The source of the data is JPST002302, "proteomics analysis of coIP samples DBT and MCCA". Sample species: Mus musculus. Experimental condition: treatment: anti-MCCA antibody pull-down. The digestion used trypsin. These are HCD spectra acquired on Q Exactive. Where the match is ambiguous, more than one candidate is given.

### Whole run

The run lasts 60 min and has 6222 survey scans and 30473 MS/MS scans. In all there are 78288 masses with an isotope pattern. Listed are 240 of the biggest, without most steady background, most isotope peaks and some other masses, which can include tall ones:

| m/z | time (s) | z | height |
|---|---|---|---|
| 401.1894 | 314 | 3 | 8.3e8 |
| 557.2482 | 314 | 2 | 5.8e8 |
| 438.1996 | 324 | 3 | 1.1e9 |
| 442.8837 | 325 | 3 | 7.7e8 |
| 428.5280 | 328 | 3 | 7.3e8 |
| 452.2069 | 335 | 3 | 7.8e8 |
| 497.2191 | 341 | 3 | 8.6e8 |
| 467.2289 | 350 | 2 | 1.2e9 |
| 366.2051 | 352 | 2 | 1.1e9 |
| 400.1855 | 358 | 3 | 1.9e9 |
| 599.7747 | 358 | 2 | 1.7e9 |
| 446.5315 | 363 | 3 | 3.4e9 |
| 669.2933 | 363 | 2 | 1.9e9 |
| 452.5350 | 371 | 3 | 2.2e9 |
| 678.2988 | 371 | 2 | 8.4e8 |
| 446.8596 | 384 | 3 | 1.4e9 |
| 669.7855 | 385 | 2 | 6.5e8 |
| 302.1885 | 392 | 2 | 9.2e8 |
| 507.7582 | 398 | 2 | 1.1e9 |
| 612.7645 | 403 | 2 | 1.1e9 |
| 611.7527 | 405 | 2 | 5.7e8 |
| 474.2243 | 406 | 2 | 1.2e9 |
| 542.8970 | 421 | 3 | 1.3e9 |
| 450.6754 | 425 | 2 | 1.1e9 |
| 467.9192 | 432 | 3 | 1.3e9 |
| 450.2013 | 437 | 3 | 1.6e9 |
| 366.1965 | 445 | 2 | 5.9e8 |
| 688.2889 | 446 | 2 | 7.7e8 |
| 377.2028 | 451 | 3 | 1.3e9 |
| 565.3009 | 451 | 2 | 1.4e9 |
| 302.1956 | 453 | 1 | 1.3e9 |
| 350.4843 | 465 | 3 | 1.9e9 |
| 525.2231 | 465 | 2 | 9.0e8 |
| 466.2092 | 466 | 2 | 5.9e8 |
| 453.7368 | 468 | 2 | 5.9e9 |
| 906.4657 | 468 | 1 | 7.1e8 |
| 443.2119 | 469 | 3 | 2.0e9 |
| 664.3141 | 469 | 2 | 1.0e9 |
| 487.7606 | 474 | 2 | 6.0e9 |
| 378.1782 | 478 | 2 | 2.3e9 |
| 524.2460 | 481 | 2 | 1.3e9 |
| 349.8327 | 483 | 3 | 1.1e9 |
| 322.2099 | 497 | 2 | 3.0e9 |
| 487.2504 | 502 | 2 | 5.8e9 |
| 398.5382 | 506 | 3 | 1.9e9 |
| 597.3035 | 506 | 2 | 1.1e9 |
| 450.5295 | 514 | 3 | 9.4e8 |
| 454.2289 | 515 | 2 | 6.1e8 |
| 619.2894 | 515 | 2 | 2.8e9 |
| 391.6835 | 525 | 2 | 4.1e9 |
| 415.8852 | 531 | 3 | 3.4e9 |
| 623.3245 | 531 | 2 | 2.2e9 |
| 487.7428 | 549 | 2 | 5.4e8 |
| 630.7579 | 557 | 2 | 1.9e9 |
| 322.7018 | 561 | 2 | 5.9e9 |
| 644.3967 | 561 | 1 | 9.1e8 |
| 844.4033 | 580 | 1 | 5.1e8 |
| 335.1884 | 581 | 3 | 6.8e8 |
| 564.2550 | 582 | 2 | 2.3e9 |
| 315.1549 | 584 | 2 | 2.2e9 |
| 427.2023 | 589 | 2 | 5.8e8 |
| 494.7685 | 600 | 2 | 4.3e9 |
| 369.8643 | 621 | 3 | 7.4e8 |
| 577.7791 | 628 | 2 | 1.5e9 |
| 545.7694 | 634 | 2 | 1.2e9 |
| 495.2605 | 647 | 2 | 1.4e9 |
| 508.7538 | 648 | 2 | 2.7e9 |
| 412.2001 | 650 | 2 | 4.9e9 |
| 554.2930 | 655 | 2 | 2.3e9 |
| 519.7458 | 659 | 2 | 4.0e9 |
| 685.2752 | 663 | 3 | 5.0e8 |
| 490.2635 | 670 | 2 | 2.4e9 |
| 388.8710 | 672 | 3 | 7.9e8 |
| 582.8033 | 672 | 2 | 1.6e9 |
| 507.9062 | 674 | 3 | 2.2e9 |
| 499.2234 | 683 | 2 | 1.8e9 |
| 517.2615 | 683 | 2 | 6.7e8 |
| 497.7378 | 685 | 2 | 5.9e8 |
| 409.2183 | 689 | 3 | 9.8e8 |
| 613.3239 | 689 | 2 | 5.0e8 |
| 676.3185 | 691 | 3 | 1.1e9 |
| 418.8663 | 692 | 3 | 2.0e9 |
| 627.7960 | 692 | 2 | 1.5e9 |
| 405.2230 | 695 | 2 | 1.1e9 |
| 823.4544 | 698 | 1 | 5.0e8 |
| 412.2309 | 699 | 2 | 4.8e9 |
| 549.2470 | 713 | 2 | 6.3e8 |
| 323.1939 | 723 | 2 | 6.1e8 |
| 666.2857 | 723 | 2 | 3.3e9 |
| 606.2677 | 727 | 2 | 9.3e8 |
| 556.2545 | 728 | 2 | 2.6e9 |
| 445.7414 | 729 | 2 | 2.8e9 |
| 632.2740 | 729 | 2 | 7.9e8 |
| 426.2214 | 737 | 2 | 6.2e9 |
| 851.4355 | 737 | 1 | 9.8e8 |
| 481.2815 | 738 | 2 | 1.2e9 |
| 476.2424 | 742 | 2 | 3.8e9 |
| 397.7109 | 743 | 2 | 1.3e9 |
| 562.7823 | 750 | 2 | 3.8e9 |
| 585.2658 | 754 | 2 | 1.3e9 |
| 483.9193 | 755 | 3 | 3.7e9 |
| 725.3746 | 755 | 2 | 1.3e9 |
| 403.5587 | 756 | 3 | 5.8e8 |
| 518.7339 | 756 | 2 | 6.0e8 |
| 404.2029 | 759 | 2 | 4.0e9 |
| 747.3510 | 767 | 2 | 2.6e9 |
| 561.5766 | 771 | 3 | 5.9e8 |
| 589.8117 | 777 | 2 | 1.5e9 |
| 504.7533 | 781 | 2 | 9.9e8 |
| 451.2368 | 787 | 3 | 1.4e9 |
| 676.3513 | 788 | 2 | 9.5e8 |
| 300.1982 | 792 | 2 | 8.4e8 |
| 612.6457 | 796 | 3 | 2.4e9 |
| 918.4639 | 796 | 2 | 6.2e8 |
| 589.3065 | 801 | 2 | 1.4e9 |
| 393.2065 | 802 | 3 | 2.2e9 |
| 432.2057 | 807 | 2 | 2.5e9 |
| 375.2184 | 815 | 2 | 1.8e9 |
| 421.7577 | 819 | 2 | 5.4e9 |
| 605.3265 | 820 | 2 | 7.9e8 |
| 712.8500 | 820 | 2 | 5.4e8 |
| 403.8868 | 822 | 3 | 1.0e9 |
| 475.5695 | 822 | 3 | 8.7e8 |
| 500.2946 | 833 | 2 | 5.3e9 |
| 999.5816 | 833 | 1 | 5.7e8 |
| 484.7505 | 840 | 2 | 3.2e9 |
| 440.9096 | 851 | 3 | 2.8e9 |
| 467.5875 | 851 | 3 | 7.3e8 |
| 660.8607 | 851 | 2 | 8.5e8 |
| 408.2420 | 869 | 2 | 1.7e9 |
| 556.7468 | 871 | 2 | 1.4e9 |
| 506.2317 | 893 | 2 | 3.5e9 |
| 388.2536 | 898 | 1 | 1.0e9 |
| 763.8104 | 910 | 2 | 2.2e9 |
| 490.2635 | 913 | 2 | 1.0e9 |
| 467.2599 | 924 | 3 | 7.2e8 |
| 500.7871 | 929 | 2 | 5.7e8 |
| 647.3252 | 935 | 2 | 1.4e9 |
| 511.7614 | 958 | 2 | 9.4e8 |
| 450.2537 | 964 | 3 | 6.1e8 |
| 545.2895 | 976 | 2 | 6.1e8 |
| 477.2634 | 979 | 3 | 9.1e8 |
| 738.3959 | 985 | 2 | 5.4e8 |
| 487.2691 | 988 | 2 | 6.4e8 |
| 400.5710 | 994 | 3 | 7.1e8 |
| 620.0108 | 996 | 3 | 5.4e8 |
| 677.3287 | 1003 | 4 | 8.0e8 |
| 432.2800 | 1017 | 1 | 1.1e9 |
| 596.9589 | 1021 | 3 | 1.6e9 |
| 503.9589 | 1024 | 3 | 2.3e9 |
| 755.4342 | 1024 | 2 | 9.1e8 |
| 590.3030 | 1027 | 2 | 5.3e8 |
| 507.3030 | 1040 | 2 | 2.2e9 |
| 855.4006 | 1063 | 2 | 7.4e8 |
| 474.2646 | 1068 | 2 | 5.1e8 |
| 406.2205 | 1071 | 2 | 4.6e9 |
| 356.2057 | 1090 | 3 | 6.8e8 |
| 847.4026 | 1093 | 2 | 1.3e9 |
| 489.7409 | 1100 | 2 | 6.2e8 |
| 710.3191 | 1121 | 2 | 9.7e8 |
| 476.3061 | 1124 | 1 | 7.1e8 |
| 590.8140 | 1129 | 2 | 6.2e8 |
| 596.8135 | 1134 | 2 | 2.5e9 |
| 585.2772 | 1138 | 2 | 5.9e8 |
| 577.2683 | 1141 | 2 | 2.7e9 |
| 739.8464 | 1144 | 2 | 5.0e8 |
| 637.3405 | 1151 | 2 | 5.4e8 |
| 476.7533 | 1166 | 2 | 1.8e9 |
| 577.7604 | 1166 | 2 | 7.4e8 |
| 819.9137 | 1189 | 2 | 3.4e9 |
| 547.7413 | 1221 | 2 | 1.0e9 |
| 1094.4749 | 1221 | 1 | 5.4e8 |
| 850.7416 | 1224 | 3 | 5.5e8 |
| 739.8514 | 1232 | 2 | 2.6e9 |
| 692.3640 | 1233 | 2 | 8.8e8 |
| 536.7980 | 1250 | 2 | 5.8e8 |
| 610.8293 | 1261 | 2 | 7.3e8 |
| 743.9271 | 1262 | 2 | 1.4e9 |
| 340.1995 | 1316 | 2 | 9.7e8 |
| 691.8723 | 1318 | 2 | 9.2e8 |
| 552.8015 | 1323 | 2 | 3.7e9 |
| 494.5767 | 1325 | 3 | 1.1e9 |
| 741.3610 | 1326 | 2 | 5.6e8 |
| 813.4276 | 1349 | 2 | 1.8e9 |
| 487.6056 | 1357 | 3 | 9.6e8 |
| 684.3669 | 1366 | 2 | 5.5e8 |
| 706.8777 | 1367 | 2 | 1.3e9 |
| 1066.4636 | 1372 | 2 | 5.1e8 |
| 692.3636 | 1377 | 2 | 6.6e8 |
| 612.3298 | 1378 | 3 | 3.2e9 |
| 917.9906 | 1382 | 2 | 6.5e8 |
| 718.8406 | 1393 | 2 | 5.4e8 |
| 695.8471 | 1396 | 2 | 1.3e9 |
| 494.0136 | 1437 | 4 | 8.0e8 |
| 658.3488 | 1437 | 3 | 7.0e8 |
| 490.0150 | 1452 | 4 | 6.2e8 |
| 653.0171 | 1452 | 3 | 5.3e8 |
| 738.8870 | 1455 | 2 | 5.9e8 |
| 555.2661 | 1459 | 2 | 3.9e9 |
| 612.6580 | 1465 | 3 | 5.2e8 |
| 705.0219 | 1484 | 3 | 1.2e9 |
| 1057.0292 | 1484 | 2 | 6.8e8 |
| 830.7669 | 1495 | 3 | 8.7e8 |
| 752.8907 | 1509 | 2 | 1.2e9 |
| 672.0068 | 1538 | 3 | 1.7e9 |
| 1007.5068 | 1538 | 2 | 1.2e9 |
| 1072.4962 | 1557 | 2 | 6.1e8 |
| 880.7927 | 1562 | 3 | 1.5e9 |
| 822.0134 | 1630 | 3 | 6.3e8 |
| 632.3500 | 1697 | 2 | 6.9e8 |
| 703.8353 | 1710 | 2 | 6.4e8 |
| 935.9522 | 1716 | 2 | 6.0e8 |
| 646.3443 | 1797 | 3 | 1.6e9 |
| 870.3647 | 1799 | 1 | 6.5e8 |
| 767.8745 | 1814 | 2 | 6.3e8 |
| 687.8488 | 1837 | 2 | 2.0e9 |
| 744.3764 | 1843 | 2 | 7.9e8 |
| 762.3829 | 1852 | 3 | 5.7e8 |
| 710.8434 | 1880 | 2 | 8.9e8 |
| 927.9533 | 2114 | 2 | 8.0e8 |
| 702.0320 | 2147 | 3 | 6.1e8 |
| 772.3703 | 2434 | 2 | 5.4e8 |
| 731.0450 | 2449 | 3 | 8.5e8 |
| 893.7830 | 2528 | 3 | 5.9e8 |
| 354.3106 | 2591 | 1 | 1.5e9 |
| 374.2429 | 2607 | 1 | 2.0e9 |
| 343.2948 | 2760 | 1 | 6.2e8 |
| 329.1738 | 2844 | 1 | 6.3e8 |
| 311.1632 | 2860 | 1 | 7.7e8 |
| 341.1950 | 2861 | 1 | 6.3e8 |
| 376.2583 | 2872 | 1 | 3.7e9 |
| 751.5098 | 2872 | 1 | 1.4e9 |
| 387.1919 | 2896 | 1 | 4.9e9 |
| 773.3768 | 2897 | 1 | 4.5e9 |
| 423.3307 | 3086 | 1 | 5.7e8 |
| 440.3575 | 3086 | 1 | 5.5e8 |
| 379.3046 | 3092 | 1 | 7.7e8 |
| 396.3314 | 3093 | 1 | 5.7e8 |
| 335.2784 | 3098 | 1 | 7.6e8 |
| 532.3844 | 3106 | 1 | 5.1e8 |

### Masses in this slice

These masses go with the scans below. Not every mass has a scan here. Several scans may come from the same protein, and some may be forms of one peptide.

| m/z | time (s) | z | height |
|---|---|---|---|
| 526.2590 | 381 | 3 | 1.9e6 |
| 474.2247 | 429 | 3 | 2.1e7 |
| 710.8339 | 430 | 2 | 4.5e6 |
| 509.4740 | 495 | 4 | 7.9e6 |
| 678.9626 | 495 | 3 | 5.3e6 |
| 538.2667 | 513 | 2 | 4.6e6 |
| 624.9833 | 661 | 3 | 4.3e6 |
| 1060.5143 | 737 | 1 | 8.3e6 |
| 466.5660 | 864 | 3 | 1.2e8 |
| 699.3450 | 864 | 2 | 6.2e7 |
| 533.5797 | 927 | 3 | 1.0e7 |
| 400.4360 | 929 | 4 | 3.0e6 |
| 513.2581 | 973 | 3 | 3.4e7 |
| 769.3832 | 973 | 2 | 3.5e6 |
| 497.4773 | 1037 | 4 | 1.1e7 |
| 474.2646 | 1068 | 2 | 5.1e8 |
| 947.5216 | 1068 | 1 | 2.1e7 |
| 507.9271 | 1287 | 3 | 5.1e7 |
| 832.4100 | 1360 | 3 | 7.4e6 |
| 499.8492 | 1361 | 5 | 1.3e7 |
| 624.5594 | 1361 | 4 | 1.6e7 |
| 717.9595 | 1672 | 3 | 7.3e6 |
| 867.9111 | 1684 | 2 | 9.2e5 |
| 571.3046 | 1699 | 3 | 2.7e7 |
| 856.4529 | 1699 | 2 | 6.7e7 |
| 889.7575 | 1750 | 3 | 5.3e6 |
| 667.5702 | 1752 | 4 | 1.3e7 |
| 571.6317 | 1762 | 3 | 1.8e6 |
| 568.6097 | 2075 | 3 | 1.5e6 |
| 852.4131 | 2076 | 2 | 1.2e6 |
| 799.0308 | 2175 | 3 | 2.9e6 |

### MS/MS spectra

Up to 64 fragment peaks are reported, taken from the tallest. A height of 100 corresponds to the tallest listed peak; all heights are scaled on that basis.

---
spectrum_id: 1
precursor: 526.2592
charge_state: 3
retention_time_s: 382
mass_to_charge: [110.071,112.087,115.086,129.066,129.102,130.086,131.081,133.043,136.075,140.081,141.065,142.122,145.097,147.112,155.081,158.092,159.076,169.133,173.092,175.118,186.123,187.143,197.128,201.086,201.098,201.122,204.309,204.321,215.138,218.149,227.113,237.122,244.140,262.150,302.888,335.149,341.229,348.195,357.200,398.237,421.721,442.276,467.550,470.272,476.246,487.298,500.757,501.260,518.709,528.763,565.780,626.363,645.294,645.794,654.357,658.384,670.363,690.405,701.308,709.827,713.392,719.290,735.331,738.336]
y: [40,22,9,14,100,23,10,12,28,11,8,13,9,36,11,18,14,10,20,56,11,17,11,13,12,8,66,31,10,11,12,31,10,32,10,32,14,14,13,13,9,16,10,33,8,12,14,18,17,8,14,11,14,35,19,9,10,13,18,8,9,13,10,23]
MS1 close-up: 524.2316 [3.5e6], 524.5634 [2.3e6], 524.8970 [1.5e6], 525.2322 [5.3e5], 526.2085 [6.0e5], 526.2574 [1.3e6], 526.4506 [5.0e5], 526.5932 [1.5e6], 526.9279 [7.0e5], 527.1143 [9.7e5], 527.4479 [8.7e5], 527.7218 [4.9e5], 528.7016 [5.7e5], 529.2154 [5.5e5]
Top candidate: KLAEK[+27.9949]DEEMEQAK (20%); else K[+27.9949]LAEKDEEMEQAK (5%)
The site of the modification is ambiguous.
Source protein: Myosin-6 (Myh6, Q02566) (or a close relative), if the peptide is right
Annotation (best match): 129.102 [y1-18], 130.086 [y1-17], 147.112 [y1], 201.122 [y2-17], 218.149 [y2], 348.195 [b6-18^2], 357.200 [b6^2], 421.721 [b7^2], 713.392 [b6], 735.331 [y6]

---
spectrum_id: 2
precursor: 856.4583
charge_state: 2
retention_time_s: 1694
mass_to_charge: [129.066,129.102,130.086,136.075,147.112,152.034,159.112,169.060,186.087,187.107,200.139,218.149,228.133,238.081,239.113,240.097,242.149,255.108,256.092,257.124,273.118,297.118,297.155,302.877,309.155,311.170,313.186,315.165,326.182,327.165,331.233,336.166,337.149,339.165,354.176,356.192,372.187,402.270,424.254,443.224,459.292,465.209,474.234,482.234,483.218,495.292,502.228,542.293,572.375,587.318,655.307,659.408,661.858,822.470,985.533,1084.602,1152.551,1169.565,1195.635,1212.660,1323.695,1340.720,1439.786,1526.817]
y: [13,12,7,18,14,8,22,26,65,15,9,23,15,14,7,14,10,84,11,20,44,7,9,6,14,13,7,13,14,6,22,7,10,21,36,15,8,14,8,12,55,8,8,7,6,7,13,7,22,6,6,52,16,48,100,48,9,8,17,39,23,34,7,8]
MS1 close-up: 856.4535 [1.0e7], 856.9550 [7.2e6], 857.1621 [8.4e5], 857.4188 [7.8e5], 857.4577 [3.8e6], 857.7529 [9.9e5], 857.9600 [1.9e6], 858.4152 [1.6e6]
Top candidate: GQSVQQVYYSIGALAK (90%)
Source protein: Myosin-6 (Myh6, Q02566)
Annotation: 129.066 [GA internal], 129.102 [y1-18], 130.086 [y1-17], 136.075 [immonium Y], 147.112 [y1], 159.112 [SV-28 internal], 169.060 [b2-17], 186.087 [b2], 187.107 [SV internal], 200.139 [y2-18], 218.149 [y2], 228.133 [VQ internal], 242.149 [IGA internal], 255.108 [b3-18], 256.092 [b3-17], 257.124 [QQ internal], 273.118 [b3], 297.155 [QSV-18 internal], 313.186 [GALA internal], 315.165 [QSV internal], 331.233 [y3], 354.176 [b4-18], 356.192 [VQQ internal], 372.187 [b4], 402.270 [y4], 443.224 [QSVQ internal], 459.292 [y5], 482.234 [b5-18], 483.218 [b5-17], 572.375 [y6], 659.408 [y7], 661.858 [y12-18^2], 822.470 [y8], 985.533 [y9], 1084.602 [y10], 1195.635 [y11-17], 1212.660 [y11], 1323.695 [y12-17], 1340.720 [y12], 1439.786 [y13], 1526.817 [y14]

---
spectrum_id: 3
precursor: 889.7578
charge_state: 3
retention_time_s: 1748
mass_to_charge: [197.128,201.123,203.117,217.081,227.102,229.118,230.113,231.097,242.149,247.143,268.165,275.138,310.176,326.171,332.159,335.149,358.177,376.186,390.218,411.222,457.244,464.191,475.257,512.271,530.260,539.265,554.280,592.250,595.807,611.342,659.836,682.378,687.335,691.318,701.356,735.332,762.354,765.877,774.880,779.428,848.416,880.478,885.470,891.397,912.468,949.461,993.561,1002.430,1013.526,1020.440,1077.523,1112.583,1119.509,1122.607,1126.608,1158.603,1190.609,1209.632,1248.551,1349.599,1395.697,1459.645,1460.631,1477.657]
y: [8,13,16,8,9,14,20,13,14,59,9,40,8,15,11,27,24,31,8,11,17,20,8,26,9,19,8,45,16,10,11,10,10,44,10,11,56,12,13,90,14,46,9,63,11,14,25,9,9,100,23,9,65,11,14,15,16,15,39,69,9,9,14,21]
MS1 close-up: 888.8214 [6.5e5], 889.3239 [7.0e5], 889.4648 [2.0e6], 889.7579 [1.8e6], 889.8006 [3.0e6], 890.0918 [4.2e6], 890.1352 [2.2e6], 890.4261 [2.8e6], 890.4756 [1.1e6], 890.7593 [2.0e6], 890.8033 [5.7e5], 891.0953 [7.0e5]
Top candidate: KKM[+15.9949]ESDLTQLQTEVEEAVQEC[+57.0215]R (99%)
Source protein: Myosin-6 (Myh6, Q02566)
Annotation: 201.123 [DL-28 internal], 217.081 [ES internal], 229.118 [DL internal], 230.113 [TQ internal], 231.097 [TE internal], 242.149 [QL internal], 335.149 [y2], 464.191 [y3], 530.260 [b9-18^2], 539.265 [b9^2], 592.250 [y4], 595.807 [b10^2], 659.836 [b11^2], 691.318 [y5], 701.356 [b12-18^2], 735.332 [b6], 762.354 [y6], 765.877 [b13-18^2], 774.880 [b13^2], 848.416 [b7], 885.470 [b8-64], 891.397 [y7], 949.461 [b8], 1002.430 [y8-18], 1013.526 [b9-64], 1020.440 [y8], 1077.523 [b9], 1119.509 [y9], 1126.608 [b10-64], 1190.609 [b10], 1248.551 [y10], 1349.599 [y11], 1459.645 [y12-18], 1460.631 [y12-17], 1477.657 [y12]

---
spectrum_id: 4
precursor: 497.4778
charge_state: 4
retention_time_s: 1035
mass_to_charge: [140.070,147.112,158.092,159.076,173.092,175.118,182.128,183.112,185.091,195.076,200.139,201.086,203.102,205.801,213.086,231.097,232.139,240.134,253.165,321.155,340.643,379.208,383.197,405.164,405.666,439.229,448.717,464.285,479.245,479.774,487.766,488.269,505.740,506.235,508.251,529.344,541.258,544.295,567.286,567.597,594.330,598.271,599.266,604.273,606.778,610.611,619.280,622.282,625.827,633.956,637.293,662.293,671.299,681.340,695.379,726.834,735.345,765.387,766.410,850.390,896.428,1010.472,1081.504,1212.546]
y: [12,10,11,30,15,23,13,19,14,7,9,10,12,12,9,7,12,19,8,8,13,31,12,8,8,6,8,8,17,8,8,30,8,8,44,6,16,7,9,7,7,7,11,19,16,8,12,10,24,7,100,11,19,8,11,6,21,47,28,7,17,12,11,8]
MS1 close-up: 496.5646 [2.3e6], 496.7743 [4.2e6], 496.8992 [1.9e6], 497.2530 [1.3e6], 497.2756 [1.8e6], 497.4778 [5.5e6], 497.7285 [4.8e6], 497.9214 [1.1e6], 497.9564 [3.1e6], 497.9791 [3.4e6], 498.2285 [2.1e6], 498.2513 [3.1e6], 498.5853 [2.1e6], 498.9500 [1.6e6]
Top candidate: SAETEKEMANMKEEFGR (99%)
Source protein: Myosin-6 (Myh6, Q02566)
Annotation: 158.092 [y1-17], 159.076 [b2], 173.092 [AE-28 internal], 175.118 [y1], 201.086 [AE internal], 203.102 [ET-28 internal], 213.086 [ET-18 internal], 231.097 [ET internal], 232.139 [y2], 379.208 [y3], 383.197 [y6^2], 448.717 [y7^2], 505.740 [y8^2], 508.251 [y4], 541.258 [y9^2], 606.778 [y10^2], 619.280 [y5-18], 633.956 [y16^3], 637.293 [y5], 662.293 [y11-18^2], 671.299 [y11^2], 726.834 [y12-17^2], 735.345 [y12^2], 765.387 [y6], 850.390 [y14^2], 896.428 [y7], 1010.472 [y8], 1081.504 [y9], 1212.546 [y10]

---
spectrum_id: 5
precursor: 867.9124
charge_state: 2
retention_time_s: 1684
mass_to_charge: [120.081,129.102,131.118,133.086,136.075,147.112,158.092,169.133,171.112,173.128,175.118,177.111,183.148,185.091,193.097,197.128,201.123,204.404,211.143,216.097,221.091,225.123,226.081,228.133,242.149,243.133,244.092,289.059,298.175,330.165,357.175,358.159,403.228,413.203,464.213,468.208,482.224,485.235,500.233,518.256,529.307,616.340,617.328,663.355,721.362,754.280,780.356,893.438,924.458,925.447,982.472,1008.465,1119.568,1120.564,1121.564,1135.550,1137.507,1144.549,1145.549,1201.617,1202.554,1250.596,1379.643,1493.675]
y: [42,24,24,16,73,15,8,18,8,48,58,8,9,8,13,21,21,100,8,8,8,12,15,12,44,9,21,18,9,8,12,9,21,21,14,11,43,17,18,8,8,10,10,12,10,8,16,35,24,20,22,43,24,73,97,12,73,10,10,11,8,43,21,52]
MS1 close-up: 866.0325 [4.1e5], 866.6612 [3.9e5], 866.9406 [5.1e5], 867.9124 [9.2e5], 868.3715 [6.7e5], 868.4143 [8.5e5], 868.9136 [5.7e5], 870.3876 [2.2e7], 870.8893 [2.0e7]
Top candidate: LQNEIEDLM[+31.9898]VDVER (90%)
Source protein: Myosin-6 (Myh6, Q02566) (or a close relative)
Annotation: 158.092 [y1-17], 175.118 [y1], 225.123 [b2-17], 242.149 [b2], 357.175 [NEI internal], 358.159 [IED internal], 403.228 [y3], 468.208 [b4-17], 485.235 [b4], 518.256 [y4], 617.328 [y5], 780.356 [y6], 893.438 [y7], 1008.465 [y8], 1137.507 [y9], 1250.596 [y10], 1379.643 [y11], 1493.675 [y12]

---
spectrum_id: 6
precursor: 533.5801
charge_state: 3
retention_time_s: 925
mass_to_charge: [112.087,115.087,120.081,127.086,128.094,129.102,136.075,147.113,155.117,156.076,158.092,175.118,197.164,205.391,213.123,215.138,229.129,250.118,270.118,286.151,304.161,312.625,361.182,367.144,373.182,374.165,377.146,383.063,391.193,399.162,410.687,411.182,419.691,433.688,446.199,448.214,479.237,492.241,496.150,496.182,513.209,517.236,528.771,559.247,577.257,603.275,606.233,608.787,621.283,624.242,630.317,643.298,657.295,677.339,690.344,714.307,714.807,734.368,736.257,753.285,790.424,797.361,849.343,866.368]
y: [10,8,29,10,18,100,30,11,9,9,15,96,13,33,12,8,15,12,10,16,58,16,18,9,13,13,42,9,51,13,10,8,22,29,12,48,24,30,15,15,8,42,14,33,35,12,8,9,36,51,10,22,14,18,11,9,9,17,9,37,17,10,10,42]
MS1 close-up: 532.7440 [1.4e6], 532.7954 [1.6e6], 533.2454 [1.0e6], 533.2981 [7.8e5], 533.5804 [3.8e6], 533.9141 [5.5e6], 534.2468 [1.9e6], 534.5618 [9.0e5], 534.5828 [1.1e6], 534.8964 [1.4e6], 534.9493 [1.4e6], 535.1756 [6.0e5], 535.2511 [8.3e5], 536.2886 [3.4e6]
Top candidate: KLAEQELIETSER and an iron(III) ion in place of three protons (+52.911 Da), position not fixed by the fragments (90%)
Source protein: Myosin-6 (Myh6, Q02566) (or a close relative)
Annotation: 112.087 [immonium R-17], 158.092 [y1-17], 175.118 [y1], 286.151 [y2-18], 304.161 [y2], 373.182 [y3-18], 374.165 [y3-17], 391.193 [y3], 492.241 [y4], 603.275 [y5-18], 621.283 [y5], 734.368 [y6]

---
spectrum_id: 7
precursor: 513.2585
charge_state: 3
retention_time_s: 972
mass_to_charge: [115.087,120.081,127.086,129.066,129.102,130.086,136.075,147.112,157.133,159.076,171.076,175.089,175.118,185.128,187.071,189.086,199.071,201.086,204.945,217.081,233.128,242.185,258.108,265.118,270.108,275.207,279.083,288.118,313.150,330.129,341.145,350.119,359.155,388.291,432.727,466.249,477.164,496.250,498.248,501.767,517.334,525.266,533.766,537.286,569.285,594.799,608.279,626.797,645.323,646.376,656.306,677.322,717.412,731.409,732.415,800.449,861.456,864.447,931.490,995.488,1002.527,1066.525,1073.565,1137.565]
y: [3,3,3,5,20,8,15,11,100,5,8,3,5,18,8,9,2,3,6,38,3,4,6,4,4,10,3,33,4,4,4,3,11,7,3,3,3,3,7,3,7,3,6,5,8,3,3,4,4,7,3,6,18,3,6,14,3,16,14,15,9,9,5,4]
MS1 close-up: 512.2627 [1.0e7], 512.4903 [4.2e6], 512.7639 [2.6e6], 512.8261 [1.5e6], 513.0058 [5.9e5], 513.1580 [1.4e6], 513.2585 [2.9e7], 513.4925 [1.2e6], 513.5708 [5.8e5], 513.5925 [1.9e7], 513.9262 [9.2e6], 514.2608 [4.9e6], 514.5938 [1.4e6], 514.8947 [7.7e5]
Top candidate: AITDAAMM[+15.9949]AEELKK (99%)
Source protein: Myosin-6 (Myh6, Q02566) (or a close relative)
Annotation: 129.102 [y1-18], 130.086 [y1-17], 147.112 [y1], 157.133 [a2], 159.076 [DA-28 internal], 185.128 [b2], 187.071 [DA internal], 189.086 [TD-28 internal], 199.071 [TD-18 internal], 201.086 [AE internal], 217.081 [TD internal], 242.185 [LK internal], 258.108 [DAA internal], 270.108 [TDA-18 internal], 275.207 [y2], 279.083 [MM[+15.9949] internal], 288.118 [TDA internal], 330.129 [AEE internal], 350.119 [AMM[+15.9949] internal], 359.155 [TDAA internal], 388.291 [y3], 432.727 [y7^2], 466.249 [y8-64^2], 477.164 [M[+15.9949]AEE internal], 498.248 [y8^2], 501.767 [y9-64^2], 517.334 [y4], 525.266 [b6-18], 533.766 [y9^2], 537.286 [y10-64^2], 569.285 [y10^2], 594.799 [y11-64^2], 626.797 [y11^2], 645.323 [y12-64^2], 646.376 [y5], 656.306 [b7-18], 677.322 [y12^2], 717.412 [y6], 800.449 [y7-64], 864.447 [y7], 931.490 [y8-64], 995.488 [y8], 1002.527 [y9-64], 1066.525 [y9], 1073.565 [y10-64], 1137.565 [y10]

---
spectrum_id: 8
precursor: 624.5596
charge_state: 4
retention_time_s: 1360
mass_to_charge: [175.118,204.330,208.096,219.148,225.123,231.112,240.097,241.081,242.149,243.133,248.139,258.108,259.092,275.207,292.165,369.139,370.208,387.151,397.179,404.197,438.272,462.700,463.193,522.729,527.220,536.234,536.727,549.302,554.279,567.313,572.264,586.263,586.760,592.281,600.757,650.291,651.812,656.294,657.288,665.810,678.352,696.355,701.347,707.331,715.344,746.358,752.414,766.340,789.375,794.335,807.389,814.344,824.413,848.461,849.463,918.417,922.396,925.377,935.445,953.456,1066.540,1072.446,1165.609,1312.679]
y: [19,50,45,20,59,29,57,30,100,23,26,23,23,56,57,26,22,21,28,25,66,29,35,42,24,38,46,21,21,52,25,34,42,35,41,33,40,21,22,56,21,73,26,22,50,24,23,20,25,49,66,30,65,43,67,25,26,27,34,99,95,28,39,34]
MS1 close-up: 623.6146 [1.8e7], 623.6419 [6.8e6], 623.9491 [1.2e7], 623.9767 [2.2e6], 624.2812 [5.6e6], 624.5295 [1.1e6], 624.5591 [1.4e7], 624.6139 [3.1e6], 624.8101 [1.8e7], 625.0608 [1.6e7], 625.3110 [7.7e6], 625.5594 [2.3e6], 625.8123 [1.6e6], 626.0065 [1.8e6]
Top candidate: LQQFFNHHMFVLEQEEYKK (99%)
Source protein: Myosin-6 (Myh6, Q02566) (or a close relative)
Annotation: 225.123 [b2-17], 240.097 [EQ-18 internal], 241.081 [EE-18 internal], 242.149 [b2], 243.133 [LE internal], 258.108 [EQ internal], 259.092 [EE internal], 275.207 [y2], 292.165 [YK internal], 369.139 [EQE-18 internal], 370.208 [b3], 387.151 [EQE internal], 404.197 [y6-17^2], 438.272 [y3], 536.234 [FNHH internal], 549.302 [y4-18], 567.313 [y4], 592.281 [b9^2], 665.810 [b10^2], 696.355 [y5], 715.344 [b11^2], 807.389 [y6-17], 824.413 [y6], 935.445 [y7-18], 953.456 [y7], 1066.540 [y8], 1165.609 [y9], 1312.679 [y10]

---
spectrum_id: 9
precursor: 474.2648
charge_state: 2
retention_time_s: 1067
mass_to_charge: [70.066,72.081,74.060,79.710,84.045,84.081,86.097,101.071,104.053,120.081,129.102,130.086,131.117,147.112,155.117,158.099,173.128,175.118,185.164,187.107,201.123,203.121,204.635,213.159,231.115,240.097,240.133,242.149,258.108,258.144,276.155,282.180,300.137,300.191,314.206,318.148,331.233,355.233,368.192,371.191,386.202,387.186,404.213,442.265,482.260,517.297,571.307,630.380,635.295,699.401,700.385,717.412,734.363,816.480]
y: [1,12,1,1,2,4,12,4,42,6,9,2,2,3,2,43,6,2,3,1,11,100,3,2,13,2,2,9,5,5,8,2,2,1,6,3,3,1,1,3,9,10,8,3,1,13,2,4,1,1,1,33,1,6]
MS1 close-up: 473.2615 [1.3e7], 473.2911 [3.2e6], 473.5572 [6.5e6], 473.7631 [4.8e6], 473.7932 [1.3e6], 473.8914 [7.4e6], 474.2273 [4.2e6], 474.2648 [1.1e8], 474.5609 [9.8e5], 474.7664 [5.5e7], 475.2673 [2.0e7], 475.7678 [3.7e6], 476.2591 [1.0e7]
Top candidate: MVSLLQEK (99%)
Source protein: Myosin-6 (Myh6, Q02566) (or a close relative)
Annotation: 72.081 [immonium V], 84.045 [immonium E-18], 84.081 [immonium K-17], 86.097 [immonium L/I], 101.071 [immonium Q], 104.053 [immonium M], 129.102 [y1-18], 130.086 [y1-17], 147.112 [y1], 173.128 [SL-28 internal], 187.107 [VS internal], 201.123 [SL internal], 203.121 [a2], 231.115 [b2], 240.097 [QE-18 internal], 242.149 [LQ internal], 258.108 [QE internal], 258.144 [y2-18], 276.155 [y2], 282.180 [VSL-18 internal], 300.137 [b3-18], 300.191 [VSL internal], 314.206 [SLL internal], 318.148 [b3], 355.233 [LLQ internal], 371.191 [LQE internal], 386.202 [y3-18], 387.186 [y3-17], 404.213 [y3], 442.265 [SLLQ internal], 517.297 [y4], 630.380 [y5], 699.401 [y6-18], 700.385 [y6-17], 717.412 [y6], 816.480 [y7]

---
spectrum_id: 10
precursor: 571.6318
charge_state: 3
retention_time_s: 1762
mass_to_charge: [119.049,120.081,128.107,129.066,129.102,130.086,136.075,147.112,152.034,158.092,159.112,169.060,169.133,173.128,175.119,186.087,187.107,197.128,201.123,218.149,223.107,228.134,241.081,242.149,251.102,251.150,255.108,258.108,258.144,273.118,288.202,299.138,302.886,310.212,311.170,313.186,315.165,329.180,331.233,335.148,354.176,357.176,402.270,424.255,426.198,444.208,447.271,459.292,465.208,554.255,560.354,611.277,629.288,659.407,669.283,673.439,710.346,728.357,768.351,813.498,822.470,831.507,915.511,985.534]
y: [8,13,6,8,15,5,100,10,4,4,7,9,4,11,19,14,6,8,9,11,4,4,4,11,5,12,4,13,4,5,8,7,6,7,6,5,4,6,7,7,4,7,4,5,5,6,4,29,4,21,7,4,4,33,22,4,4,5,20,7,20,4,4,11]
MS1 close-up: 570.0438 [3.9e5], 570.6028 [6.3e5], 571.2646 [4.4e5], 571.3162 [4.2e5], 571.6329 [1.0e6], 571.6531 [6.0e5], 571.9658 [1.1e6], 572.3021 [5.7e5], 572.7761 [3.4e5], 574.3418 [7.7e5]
Relative to scan 2, the neutral mass is about 0.97 Da heavier. Shared peaks include scan 2's y1, y2, y3, y4, y5, y7, y8 and y9.
Top candidate: GQSVQQ[+0.9840]VYYSIGALAK (55%); else GQSVQ[+0.9840]QVYYSIGALAK (40%)
The site of the modification is ambiguous.
Source protein: Myosin-6 (Myh6, Q02566)
Annotation (best match): 129.066 [GA internal], 129.102 [y1-18], 130.086 [y1-17], 136.075 [immonium Y], 147.112 [y1], 158.092 [a2], 159.112 [SV-28 internal], 169.060 [b2-17], 186.087 [b2], 187.107 [SV internal], 201.123 [y2-17], 218.149 [y2], 223.107 [YS-28 internal], 228.134 [VQ internal], 242.149 [IGA internal], 251.102 [YS internal], 255.108 [b3-18], 258.108 [QQ[+0.9840] internal], 258.144 [SIG internal], 273.118 [b3], 313.186 [GALA internal], 315.165 [QSV internal], 329.180 [SIGA internal], 331.233 [y3], 354.176 [b4-18], 357.176 [VQQ[+0.9840] internal], 402.270 [y4], 426.198 [VYY internal], 444.208 [SVQQ[+0.9840] internal], 459.292 [y5], 611.277 [b6-18], 629.288 [b6], 659.407 [y7], 710.346 [b7-18], 728.357 [b7], 822.470 [y8], 985.534 [y9]

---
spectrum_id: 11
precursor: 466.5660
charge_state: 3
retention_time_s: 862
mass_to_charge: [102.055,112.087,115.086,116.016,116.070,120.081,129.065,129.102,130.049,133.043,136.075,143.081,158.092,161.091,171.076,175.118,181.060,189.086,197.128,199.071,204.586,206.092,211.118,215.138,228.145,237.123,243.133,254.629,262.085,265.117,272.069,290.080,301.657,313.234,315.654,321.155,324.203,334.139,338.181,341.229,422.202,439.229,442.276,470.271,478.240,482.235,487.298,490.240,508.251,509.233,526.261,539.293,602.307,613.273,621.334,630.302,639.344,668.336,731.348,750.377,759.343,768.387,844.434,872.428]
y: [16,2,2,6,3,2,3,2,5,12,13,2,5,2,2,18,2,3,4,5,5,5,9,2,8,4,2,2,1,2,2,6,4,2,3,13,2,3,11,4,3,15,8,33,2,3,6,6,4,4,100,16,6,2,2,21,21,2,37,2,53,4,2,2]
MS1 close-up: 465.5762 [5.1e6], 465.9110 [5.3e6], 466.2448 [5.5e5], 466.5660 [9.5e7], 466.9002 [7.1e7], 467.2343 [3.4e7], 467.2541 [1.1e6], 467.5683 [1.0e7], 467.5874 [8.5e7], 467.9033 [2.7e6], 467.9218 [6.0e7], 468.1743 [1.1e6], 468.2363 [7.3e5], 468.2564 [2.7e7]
Top candidate: ARLEC[+57.0215]EISTYR (99%)
Annotation: 102.055 [immonium E], 112.087 [immonium R-17], 133.043 [immonium C(cam)], 136.075 [immonium Y], 158.092 [y1-17], 161.091 [ST-28 internal], 171.076 [ST-18 internal], 175.118 [y1], 189.086 [ST internal], 211.118 [b2-17], 215.138 [LE-28 internal], 228.145 [b2], 237.123 [TY-28 internal], 243.133 [LE internal], 254.629 [y4-18^2], 262.085 [EC[+57.0215]-28 internal], 265.117 [TY internal], 272.069 [EC[+57.0215]-18 internal], 290.080 [EC[+57.0215] internal], 313.234 [a3], 315.654 [b5^2], 321.155 [y2-17], 324.203 [b3-17], 338.181 [y2], 341.229 [b3], 422.202 [y3-17], 439.229 [y3], 442.276 [a4], 470.271 [b4], 508.251 [y4-18], 509.233 [y4-17], 526.261 [y4], 602.307 [a5], 613.273 [b5-17], 621.334 [y5-18], 630.302 [b5], 639.344 [y5], 731.348 [a6], 750.377 [y6-18], 759.343 [b6], 768.387 [y6], 844.434 [a7], 872.428 [b7]

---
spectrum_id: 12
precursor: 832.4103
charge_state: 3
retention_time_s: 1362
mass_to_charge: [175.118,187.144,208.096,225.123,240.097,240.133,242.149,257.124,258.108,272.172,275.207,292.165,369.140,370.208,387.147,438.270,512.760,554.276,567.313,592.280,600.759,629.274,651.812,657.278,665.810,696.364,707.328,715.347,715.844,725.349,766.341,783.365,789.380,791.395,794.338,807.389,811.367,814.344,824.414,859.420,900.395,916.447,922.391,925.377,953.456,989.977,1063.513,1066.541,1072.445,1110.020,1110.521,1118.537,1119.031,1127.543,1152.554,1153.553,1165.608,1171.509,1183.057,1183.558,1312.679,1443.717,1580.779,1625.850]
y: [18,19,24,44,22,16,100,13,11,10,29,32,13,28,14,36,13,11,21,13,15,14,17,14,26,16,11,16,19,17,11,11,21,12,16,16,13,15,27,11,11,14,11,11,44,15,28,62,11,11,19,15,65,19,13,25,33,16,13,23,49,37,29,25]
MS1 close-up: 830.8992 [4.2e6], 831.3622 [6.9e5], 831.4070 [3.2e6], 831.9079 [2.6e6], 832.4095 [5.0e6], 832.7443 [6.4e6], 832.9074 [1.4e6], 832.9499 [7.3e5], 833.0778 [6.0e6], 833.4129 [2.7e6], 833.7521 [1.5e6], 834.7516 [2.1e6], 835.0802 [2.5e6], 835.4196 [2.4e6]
Same neutral mass as scan 8, in a different charge state and at about the same time. Shared peaks include that scan's y2, y3, y4, y6, y7, y8, y9 and y10.
Top candidate: LQQFFNHHMFVLEQEEYKK (99%)
Source protein: Myosin-6 (Myh6, Q02566) (or a close relative)
Annotation: 225.123 [b2-17], 240.097 [EQ-18 internal], 242.149 [b2], 257.124 [QQ internal], 258.108 [EQ internal], 275.207 [y2], 292.165 [YK internal], 370.208 [b3], 438.270 [y3], 567.313 [y4], 592.280 [b9^2], 665.810 [b10^2], 715.347 [b11^2], 715.844 [b11^2 isotope], 807.389 [y6-17], 824.414 [y6], 859.420 [y13^2], 916.447 [y14^2], 953.456 [y7], 989.977 [y15^2], 1063.513 [y16^2], 1066.541 [y8], 1118.537 [y17-18^2], 1119.031 [y17-17^2], 1127.543 [y17^2], 1165.608 [y9], 1183.057 [y18-17^2], 1183.558 [y18-17^2 isotope], 1312.679 [y10], 1443.717 [y11], 1580.779 [y12]

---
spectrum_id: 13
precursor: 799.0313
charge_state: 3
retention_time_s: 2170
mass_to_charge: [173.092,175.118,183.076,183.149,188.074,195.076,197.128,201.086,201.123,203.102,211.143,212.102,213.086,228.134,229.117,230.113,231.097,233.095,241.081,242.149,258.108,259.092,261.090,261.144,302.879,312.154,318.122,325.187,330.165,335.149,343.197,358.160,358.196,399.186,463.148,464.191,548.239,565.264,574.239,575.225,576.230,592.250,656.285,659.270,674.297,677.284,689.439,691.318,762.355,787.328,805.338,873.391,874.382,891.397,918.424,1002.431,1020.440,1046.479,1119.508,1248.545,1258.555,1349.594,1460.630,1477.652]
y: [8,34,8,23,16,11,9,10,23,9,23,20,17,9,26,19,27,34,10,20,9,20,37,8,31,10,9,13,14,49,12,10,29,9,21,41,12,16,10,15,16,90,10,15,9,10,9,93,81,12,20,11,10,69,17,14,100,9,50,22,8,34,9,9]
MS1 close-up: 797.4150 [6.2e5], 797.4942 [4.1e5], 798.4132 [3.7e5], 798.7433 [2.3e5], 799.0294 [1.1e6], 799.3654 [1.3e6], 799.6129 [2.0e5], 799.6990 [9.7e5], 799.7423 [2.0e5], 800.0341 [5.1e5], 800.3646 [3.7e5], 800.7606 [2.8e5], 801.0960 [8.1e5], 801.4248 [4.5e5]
Compared with scan 3, the neutral mass is about 272.18 Da lighter. Shared peaks include that scan's y5, y6, y7, y8, y9, y10, y11 and y12. Shifted by that mass: that scan's b6 to 463.148 (b4 here), b7 to 576.230 (b5 here), b8 to 677.284 (b6 here), b9 to 805.338 (b7 here), b10 to 918.424 (b8 here).
Top candidate: MESDLTQLQTEVEEAVQEC[+57.0215]R (99%)
Source protein: Myosin-6 (Myh6, Q02566)
Annotation: 173.092 [EA-28 internal], 175.118 [y1], 183.076 [EA-18 internal], 201.086 [EA internal], 201.123 [DL-28 internal], 203.102 [TE-28 internal], 212.102 [TQ-18 internal], 213.086 [TE-18 internal], 228.134 [VQ internal], 229.117 [DL internal], 230.113 [TQ internal], 231.097 [TE internal], 233.095 [a2], 241.081 [EE-18 internal], 242.149 [QL internal], 258.108 [QE internal], 259.092 [EE internal], 261.090 [b2], 312.154 [DLT-18 internal], 318.122 [y2-17], 325.187 [LTQ-18 internal], 330.165 [DLT internal], 335.149 [y2], 343.197 [LTQ internal], 358.160 [EVE internal], 463.148 [b4], 464.191 [y3], 548.239 [a5], 574.239 [y4-18], 575.225 [y4-17], 576.230 [b5], 592.250 [y4], 659.270 [b6-18], 674.297 [y5-17], 677.284 [b6], 691.318 [y5], 762.355 [y6], 787.328 [b7-18], 805.338 [b7], 873.391 [y7-18], 891.397 [y7], 918.424 [b8], 1002.431 [y8-18], 1020.440 [y8], 1046.479 [b9], 1119.508 [y9], 1248.545 [y10], 1258.555 [b11-18], 1349.594 [y11], 1460.630 [y12-17], 1477.652 [y12]

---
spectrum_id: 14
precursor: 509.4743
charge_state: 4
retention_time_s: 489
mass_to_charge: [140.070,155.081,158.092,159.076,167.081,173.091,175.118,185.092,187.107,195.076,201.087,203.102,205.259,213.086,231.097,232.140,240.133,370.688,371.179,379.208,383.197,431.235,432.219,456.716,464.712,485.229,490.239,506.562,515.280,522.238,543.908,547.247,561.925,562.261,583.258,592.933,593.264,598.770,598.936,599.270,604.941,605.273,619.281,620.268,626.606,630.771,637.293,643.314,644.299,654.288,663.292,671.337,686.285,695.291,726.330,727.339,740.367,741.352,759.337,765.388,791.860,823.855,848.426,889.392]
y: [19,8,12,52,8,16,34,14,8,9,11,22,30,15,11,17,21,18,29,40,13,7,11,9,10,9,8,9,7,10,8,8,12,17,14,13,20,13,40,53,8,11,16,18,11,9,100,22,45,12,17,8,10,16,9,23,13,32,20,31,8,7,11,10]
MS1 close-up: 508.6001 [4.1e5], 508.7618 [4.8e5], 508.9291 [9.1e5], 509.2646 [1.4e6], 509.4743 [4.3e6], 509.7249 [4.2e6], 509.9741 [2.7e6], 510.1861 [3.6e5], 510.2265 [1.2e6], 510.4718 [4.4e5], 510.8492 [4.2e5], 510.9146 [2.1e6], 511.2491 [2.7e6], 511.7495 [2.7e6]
Compared with scan 4, this peptide measures about 47.99 Da heavier. Recurring here: that scan's b2, y1, y2, y3, y5, y6 and y6^2. Moved by the same mass, divided by the ion's charge: that scan's y10^2 to 630.771, y11^2 to 695.291, y12^2 to 759.337.
Top candidate: SAETEKEM[+31.9898]ANM[+15.9949]KEEFGR (85%)
Source protein: Myosin-6 (Myh6, Q02566)
Annotation: 158.092 [y1-17], 159.076 [b2], 175.118 [y1], 232.140 [y2], 379.208 [y3], 383.197 [y6^2], 456.716 [y7^2], 490.239 [y4-18], 506.562 [y12^3], 583.258 [y14^3], 598.770 [y10-64^2], 619.281 [y5-18], 620.268 [y5-17], 630.771 [y10^2], 637.293 [y5], 663.292 [y11-64^2], 686.285 [y11-18^2], 695.291 [y11^2], 727.339 [y12-64^2], 759.337 [y12^2], 765.388 [y6], 791.860 [y13-64^2], 823.855 [y13^2], 848.426 [y7-64]

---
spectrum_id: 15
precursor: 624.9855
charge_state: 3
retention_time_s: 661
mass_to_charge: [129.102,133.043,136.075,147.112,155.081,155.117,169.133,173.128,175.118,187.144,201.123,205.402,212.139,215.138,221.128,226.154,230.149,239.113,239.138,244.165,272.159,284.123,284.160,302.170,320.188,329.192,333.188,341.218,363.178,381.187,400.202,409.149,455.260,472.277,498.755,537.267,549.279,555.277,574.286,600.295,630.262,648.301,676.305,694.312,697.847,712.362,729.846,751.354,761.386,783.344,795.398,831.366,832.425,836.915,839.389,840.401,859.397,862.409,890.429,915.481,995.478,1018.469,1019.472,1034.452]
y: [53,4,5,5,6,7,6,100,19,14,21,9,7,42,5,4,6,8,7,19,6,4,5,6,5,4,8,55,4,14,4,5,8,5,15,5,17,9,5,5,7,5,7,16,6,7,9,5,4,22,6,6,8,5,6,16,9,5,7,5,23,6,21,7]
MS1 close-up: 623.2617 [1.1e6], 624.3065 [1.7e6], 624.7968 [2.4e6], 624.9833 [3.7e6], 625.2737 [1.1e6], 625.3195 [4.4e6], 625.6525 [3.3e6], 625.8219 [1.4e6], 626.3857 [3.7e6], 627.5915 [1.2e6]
Top candidate: TVTIKEDQVM[+15.9949]Q[+0.9840]QNPPK (55%); else TVTIKEDQVM[+15.9949]QQ[+0.9840]NPPK (40%)
The site of the modification is ambiguous.
Source protein: Myosin-6 (Myh6, Q02566)
Annotation (best match): 129.102 [y1-18], 147.112 [y1], 173.128 [a2], 201.123 [b2], 226.154 [y2-18], 244.165 [y2], 284.160 [b3-18], 302.170 [b3], 341.218 [y3], 455.260 [y4], 472.277 [TIKE internal], 697.847 [y12-64^2], 712.362 [y6], 729.846 [y12^2], 795.398 [y7-64], 836.915 [y14^2], 859.397 [y7], 915.481 [b8]

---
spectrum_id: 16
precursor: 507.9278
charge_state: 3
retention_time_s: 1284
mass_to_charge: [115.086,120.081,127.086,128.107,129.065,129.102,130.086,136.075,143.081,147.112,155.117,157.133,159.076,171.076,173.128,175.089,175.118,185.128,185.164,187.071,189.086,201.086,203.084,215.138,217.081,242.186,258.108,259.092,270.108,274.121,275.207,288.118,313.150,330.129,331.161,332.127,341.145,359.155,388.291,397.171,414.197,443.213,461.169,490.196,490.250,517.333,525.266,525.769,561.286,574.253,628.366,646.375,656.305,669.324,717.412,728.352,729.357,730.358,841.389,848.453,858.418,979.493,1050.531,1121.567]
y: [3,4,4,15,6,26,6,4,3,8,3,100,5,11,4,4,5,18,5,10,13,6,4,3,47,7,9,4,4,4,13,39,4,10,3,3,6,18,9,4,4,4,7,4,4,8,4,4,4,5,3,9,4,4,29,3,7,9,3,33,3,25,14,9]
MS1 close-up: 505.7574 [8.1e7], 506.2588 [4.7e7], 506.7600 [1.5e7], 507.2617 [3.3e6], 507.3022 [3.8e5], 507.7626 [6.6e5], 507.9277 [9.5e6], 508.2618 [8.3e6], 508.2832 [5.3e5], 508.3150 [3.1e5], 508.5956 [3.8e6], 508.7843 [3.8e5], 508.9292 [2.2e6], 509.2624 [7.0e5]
Relative to scan 7, this peptide measures about 15.99 Da lighter. The peaks in common include that scan's b2, y1, y2, y3, y4, y5 and y6. Shifted by that mass, divided by the ion's charge: that scan's y7 to 848.453, y8 to 979.493, y8^2 to 490.250, y9 to 1050.531, y9^2 to 525.769.
Top candidate: AITDAAMMAEELKK (99%)
Source protein: Myosin-6 (Myh6, Q02566) (or a close relative)
Annotation: 115.086 [AA-28 internal], 129.102 [y1-18], 130.086 [y1-17], 143.081 [AA internal], 147.112 [y1], 157.133 [a2], 159.076 [DA-28 internal], 175.089 [AM-28 internal], 185.128 [b2], 187.071 [DA internal], 189.086 [TD-28 internal], 201.086 [AE internal], 203.084 [AM internal], 215.138 [IT internal], 217.081 [TD internal], 242.186 [LK internal], 258.108 [DAA internal], 259.092 [EE internal], 270.108 [TDA-18 internal], 274.121 [AAM internal], 275.207 [y2], 288.118 [TDA internal], 330.129 [AEE internal], 332.127 [MAE internal], 359.155 [TDAA internal], 388.291 [y3], 443.213 [AEEL internal], 461.169 [MAEE internal], 490.250 [y8^2], 517.333 [y4], 525.266 [b6-18], 525.769 [y9^2], 561.286 [y10^2], 628.366 [y5-18], 646.375 [y5], 656.305 [b7-18], 669.324 [y12^2], 717.412 [y6], 848.453 [y7], 979.493 [y8], 1050.531 [y9], 1121.567 [y10]

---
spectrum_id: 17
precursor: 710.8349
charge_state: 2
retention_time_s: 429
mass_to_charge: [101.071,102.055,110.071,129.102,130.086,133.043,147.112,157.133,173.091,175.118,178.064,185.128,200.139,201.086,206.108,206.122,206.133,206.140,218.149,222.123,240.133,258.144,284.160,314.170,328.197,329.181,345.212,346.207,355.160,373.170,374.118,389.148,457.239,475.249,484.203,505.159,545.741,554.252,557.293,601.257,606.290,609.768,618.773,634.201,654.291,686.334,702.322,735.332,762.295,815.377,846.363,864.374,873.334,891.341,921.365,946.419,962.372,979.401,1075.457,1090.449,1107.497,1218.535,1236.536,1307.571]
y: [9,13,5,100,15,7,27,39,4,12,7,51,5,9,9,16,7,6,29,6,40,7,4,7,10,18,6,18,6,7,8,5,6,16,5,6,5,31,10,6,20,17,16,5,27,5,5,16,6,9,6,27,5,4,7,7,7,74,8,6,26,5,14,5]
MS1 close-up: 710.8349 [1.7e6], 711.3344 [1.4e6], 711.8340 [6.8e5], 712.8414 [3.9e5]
Top candidate: LAEKDEEMEQAK (99%)
Source protein: Myosin-6 (Myh6, Q02566) (or a close relative)
Annotation: 101.071 [immonium Q], 102.055 [immonium E], 129.102 [y1-18], 130.086 [y1-17], 147.112 [y1], 157.133 [a2], 173.091 [AE-28 internal], 185.128 [b2], 200.139 [y2-18], 201.086 [AE internal], 218.149 [y2], 240.133 [EK-18 internal], 258.144 [EK internal], 314.170 [b3], 328.197 [y3-18], 329.181 [y3-17], 346.207 [y3], 355.160 [EKD-18 internal], 373.170 [EKD internal], 374.118 [DEE internal], 389.148 [MEQ internal], 457.239 [y4-18], 475.249 [y4], 505.159 [DEEM internal], 545.741 [y9-17^2], 554.252 [y9^2], 557.293 [b5], 606.290 [y5], 609.768 [y10-18^2], 618.773 [y10^2], 654.291 [y11^2], 686.334 [b6], 702.322 [precursor-17^2], 735.332 [y6], 815.377 [b7], 846.363 [y7-18], 864.374 [y7], 946.419 [b8], 962.372 [y8-17], 979.401 [y8], 1075.457 [b9], 1107.497 [y9], 1218.535 [y10-18], 1236.536 [y10], 1307.571 [y11]

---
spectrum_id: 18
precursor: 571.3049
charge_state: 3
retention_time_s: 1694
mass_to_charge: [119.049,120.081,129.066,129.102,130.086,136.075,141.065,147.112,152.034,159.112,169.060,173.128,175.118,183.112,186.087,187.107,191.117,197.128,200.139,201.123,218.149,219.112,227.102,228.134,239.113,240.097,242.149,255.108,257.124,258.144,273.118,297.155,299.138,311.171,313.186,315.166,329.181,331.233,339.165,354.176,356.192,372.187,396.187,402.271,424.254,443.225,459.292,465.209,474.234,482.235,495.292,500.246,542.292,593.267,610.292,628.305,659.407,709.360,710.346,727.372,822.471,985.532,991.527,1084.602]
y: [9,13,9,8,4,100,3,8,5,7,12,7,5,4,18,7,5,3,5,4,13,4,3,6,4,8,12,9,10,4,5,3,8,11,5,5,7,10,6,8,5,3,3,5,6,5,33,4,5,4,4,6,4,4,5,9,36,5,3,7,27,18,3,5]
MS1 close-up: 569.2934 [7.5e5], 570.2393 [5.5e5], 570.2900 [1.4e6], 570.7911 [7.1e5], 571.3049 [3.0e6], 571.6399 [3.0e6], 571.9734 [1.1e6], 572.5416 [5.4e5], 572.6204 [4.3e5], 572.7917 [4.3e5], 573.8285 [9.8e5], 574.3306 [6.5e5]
Same neutral mass as scan 2, at another charge and at about the same time. Shared peaks include scan 2's y2, y3, y4, y5, y7, y8, y9 and y10.
Top candidate: GQSVQQVYYSIGALAK (99%)
Source protein: Myosin-6 (Myh6, Q02566)
Annotation: 129.066 [GA internal], 129.102 [y1-18], 130.086 [y1-17], 136.075 [immonium Y], 147.112 [y1], 159.112 [SV-28 internal], 169.060 [b2-17], 186.087 [b2], 187.107 [SV internal], 200.139 [y2-18], 201.123 [y2-17], 218.149 [y2], 228.134 [VQ internal], 242.149 [IGA internal], 255.108 [b3-18], 257.124 [QQ internal], 258.144 [SIG internal], 273.118 [b3], 297.155 [QSV-18 internal], 313.186 [GALA internal], 315.166 [QSV internal], 329.181 [SIGA internal], 331.233 [y3], 354.176 [b4-18], 356.192 [VQQ internal], 372.187 [b4], 402.271 [y4], 443.225 [QSVQ internal], 459.292 [y5], 482.235 [b5-18], 500.246 [b5], 610.292 [b6-18], 628.305 [b6], 659.407 [y7], 709.360 [b7-18], 710.346 [b7-17], 727.372 [b7], 822.471 [y8], 985.532 [y9], 1084.602 [y10]

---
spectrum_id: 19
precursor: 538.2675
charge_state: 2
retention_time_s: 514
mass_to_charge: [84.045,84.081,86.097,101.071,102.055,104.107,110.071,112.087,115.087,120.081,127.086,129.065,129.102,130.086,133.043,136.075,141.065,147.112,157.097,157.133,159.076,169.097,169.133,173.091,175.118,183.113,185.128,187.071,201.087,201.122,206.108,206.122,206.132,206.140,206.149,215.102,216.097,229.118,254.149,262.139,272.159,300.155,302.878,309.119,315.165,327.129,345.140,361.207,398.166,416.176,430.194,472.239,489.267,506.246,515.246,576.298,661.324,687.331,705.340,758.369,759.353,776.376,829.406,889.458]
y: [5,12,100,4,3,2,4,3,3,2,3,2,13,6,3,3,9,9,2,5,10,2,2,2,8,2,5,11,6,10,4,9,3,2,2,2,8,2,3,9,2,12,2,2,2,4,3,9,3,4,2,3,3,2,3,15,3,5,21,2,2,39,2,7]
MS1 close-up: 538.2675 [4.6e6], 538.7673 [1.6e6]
Top candidate: ADIAESQVN[+0.9840]K (99%)
Source protein: Myosin-6 (Myh6, Q02566) (or a close relative)
Annotation: 84.045 [immonium E-18], 84.081 [immonium K-17], 86.097 [immonium L/I], 101.071 [immonium Q], 102.055 [immonium E], 129.102 [y1-18], 130.086 [y1-17], 147.112 [y1], 157.133 [IA-28 internal], 159.076 [a2], 173.091 [AE-28 internal], 185.128 [IA internal], 187.071 [b2], 201.087 [AE internal], 201.122 [DI-28 internal], 215.102 [VN[+0.9840] internal], 216.097 [SQ internal], 229.118 [DI internal], 262.139 [y2], 272.159 [a3], 300.155 [b3], 315.165 [SQV internal], 327.129 [ESQ-18 internal], 345.140 [ESQ internal], 361.207 [y3], 416.176 [AESQ internal], 430.194 [SQVN[+0.9840] internal], 472.239 [y4-17], 489.267 [y4], 576.298 [y5], 687.331 [y6-18], 705.340 [y6], 758.369 [y7-18], 759.353 [y7-17], 776.376 [y7], 889.458 [y8]

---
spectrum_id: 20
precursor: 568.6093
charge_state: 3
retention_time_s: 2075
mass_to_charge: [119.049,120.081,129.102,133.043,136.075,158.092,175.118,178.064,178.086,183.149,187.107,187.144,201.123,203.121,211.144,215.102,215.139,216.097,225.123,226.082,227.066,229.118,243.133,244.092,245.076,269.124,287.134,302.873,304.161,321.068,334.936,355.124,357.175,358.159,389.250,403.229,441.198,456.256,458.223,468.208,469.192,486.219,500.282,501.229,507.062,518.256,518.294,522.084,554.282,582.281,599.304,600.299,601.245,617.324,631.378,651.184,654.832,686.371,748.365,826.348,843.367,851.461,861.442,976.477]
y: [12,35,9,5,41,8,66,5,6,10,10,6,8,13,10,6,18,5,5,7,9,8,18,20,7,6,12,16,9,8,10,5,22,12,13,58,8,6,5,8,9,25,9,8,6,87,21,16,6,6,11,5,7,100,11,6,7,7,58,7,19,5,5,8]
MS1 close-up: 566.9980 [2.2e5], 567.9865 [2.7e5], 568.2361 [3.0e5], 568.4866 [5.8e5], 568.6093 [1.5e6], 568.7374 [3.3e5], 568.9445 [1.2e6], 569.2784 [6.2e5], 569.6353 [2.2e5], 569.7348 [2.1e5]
Relative to scan 5, the neutral mass is about 31.00 Da lighter. Recurring here: that scan's y1, y3, y4 and y5.
Top candidate: LQ[+0.9840]NEIEDLMVDVER (95%)
Source protein: Myosin-6 (Myh6, Q02566) (or a close relative)
Annotation: 158.092 [y1-17], 175.118 [y1], 187.107 [VD-28 internal], 201.123 [DL-28 internal], 215.102 [VD internal], 215.139 [a2], 216.097 [Q[+0.9840]N-28 internal], 225.123 [b2-18], 227.066 [ED-18 internal], 229.118 [DL internal], 243.133 [b2], 244.092 [Q[+0.9840]N internal], 245.076 [ED internal], 287.134 [y2-17], 304.161 [y2], 357.175 [b3], 358.159 [IED internal], 403.229 [y3], 458.223 [a4], 468.208 [b4-18], 469.192 [b4-17], 486.219 [b4], 501.229 [y4-17], 518.256 [y4], 582.281 [b5-17], 599.304 [b5], 600.299 [y5-17], 617.324 [y5], 748.365 [y6], 826.348 [b7-17], 843.367 [b7], 861.442 [y7], 976.477 [y8]

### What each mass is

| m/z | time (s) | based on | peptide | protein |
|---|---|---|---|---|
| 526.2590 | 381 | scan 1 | KLAEK[+27.9949]DEEMEQAK (only a guess) | Myh6 (or a close relative), if the peptide is right |
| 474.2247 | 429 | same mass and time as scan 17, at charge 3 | LAEKDEEMEQAK | Myh6 (or a close relative) |
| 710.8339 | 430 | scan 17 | LAEKDEEMEQAK | Myh6 (or a close relative) |
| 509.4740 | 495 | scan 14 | SAETEKEM[+31.9898]ANM[+15.9949]KEEFGR | Myh6 |
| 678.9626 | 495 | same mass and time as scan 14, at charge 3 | SAETEKEM[+31.9898]ANM[+15.9949]KEEFGR | Myh6 |
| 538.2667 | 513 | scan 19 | ADIAESQVN[+0.9840]K | Myh6 (or a close relative) |
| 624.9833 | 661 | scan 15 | TVTIKEDQVM[+15.9949]Q[+0.9840]QNPPK (site uncertain) | Myh6 |
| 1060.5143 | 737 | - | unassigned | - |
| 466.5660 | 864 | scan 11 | ARLEC[+57.0215]EISTYR | - |
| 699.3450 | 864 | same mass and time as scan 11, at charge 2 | ARLEC[+57.0215]EISTYR | - |
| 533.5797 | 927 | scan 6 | KLAEQELIETSER plus an iron(III) ion in place of three protons (+52.911 Da), site not determined | Myh6 (or a close relative) |
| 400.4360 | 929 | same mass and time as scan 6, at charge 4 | KLAEQELIETSER with an iron(III) ion in place of three protons (+52.911 Da); the site is not settled | Myh6 (or a close relative) |
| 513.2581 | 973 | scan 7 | AITDAAMM[+15.9949]AEELKK | Myh6 (or a close relative) |
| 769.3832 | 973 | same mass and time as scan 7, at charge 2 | AITDAAMM[+15.9949]AEELKK | Myh6 (or a close relative) |
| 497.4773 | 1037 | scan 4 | SAETEKEMANMKEEFGR | Myh6 |
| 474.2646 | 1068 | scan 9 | MVSLLQEK | Myh6 (or a close relative) |
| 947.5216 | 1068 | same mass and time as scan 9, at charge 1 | MVSLLQEK | Myh6 (or a close relative) |
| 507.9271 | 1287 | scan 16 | AITDAAMMAEELKK | Myh6 (or a close relative) |
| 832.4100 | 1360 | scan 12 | LQQFFNHHMFVLEQEEYKK | Myh6 (or a close relative) |
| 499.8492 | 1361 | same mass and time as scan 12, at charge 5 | LQQFFNHHMFVLEQEEYKK | Myh6 (or a close relative) |
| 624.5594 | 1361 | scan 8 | LQQFFNHHMFVLEQEEYKK | Myh6 (or a close relative) |
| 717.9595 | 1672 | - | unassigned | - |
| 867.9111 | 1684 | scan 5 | LQNEIEDLM[+31.9898]VDVER | Myh6 (or a close relative) |
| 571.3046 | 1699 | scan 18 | GQSVQQVYYSIGALAK | Myh6 |
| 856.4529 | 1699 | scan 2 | GQSVQQVYYSIGALAK | Myh6 |
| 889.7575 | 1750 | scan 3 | KKM[+15.9949]ESDLTQLQTEVEEAVQEC[+57.0215]R | Myh6 |
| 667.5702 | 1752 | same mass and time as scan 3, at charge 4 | KKM[+15.9949]ESDLTQLQTEVEEAVQEC[+57.0215]R | Myh6 |
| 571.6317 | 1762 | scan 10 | GQSVQQ[+0.9840]VYYSIGALAK (site uncertain) | Myh6 |
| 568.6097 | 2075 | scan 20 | LQ[+0.9840]NEIEDLMVDVER | Myh6 (or a close relative) |
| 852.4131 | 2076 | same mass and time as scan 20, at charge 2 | LQ[+0.9840]NEIEDLMVDVER | Myh6 (or a close relative) |
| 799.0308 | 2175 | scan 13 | MESDLTQLQTEVEEAVQEC[+57.0215]R | Myh6 |

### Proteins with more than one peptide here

- Scans 2, 3, 4, 5, 6, 7, 8, 9, 10, 12, 13, 14, 15, 16, 17, 18, 19 and 20: 12 peptides of Myosin-6 (Myh6, Q02566). These scans cover residues 68-83, 415-430, 486-504, 844-860, 879-886, 1423-1436, 1578-1589, 1702-1714, 1730-1751, 1760-1773 and 1912-1921 of its 1938 residues. 7 of the peptides could also come from a close relative. Scan 1 may belong here too.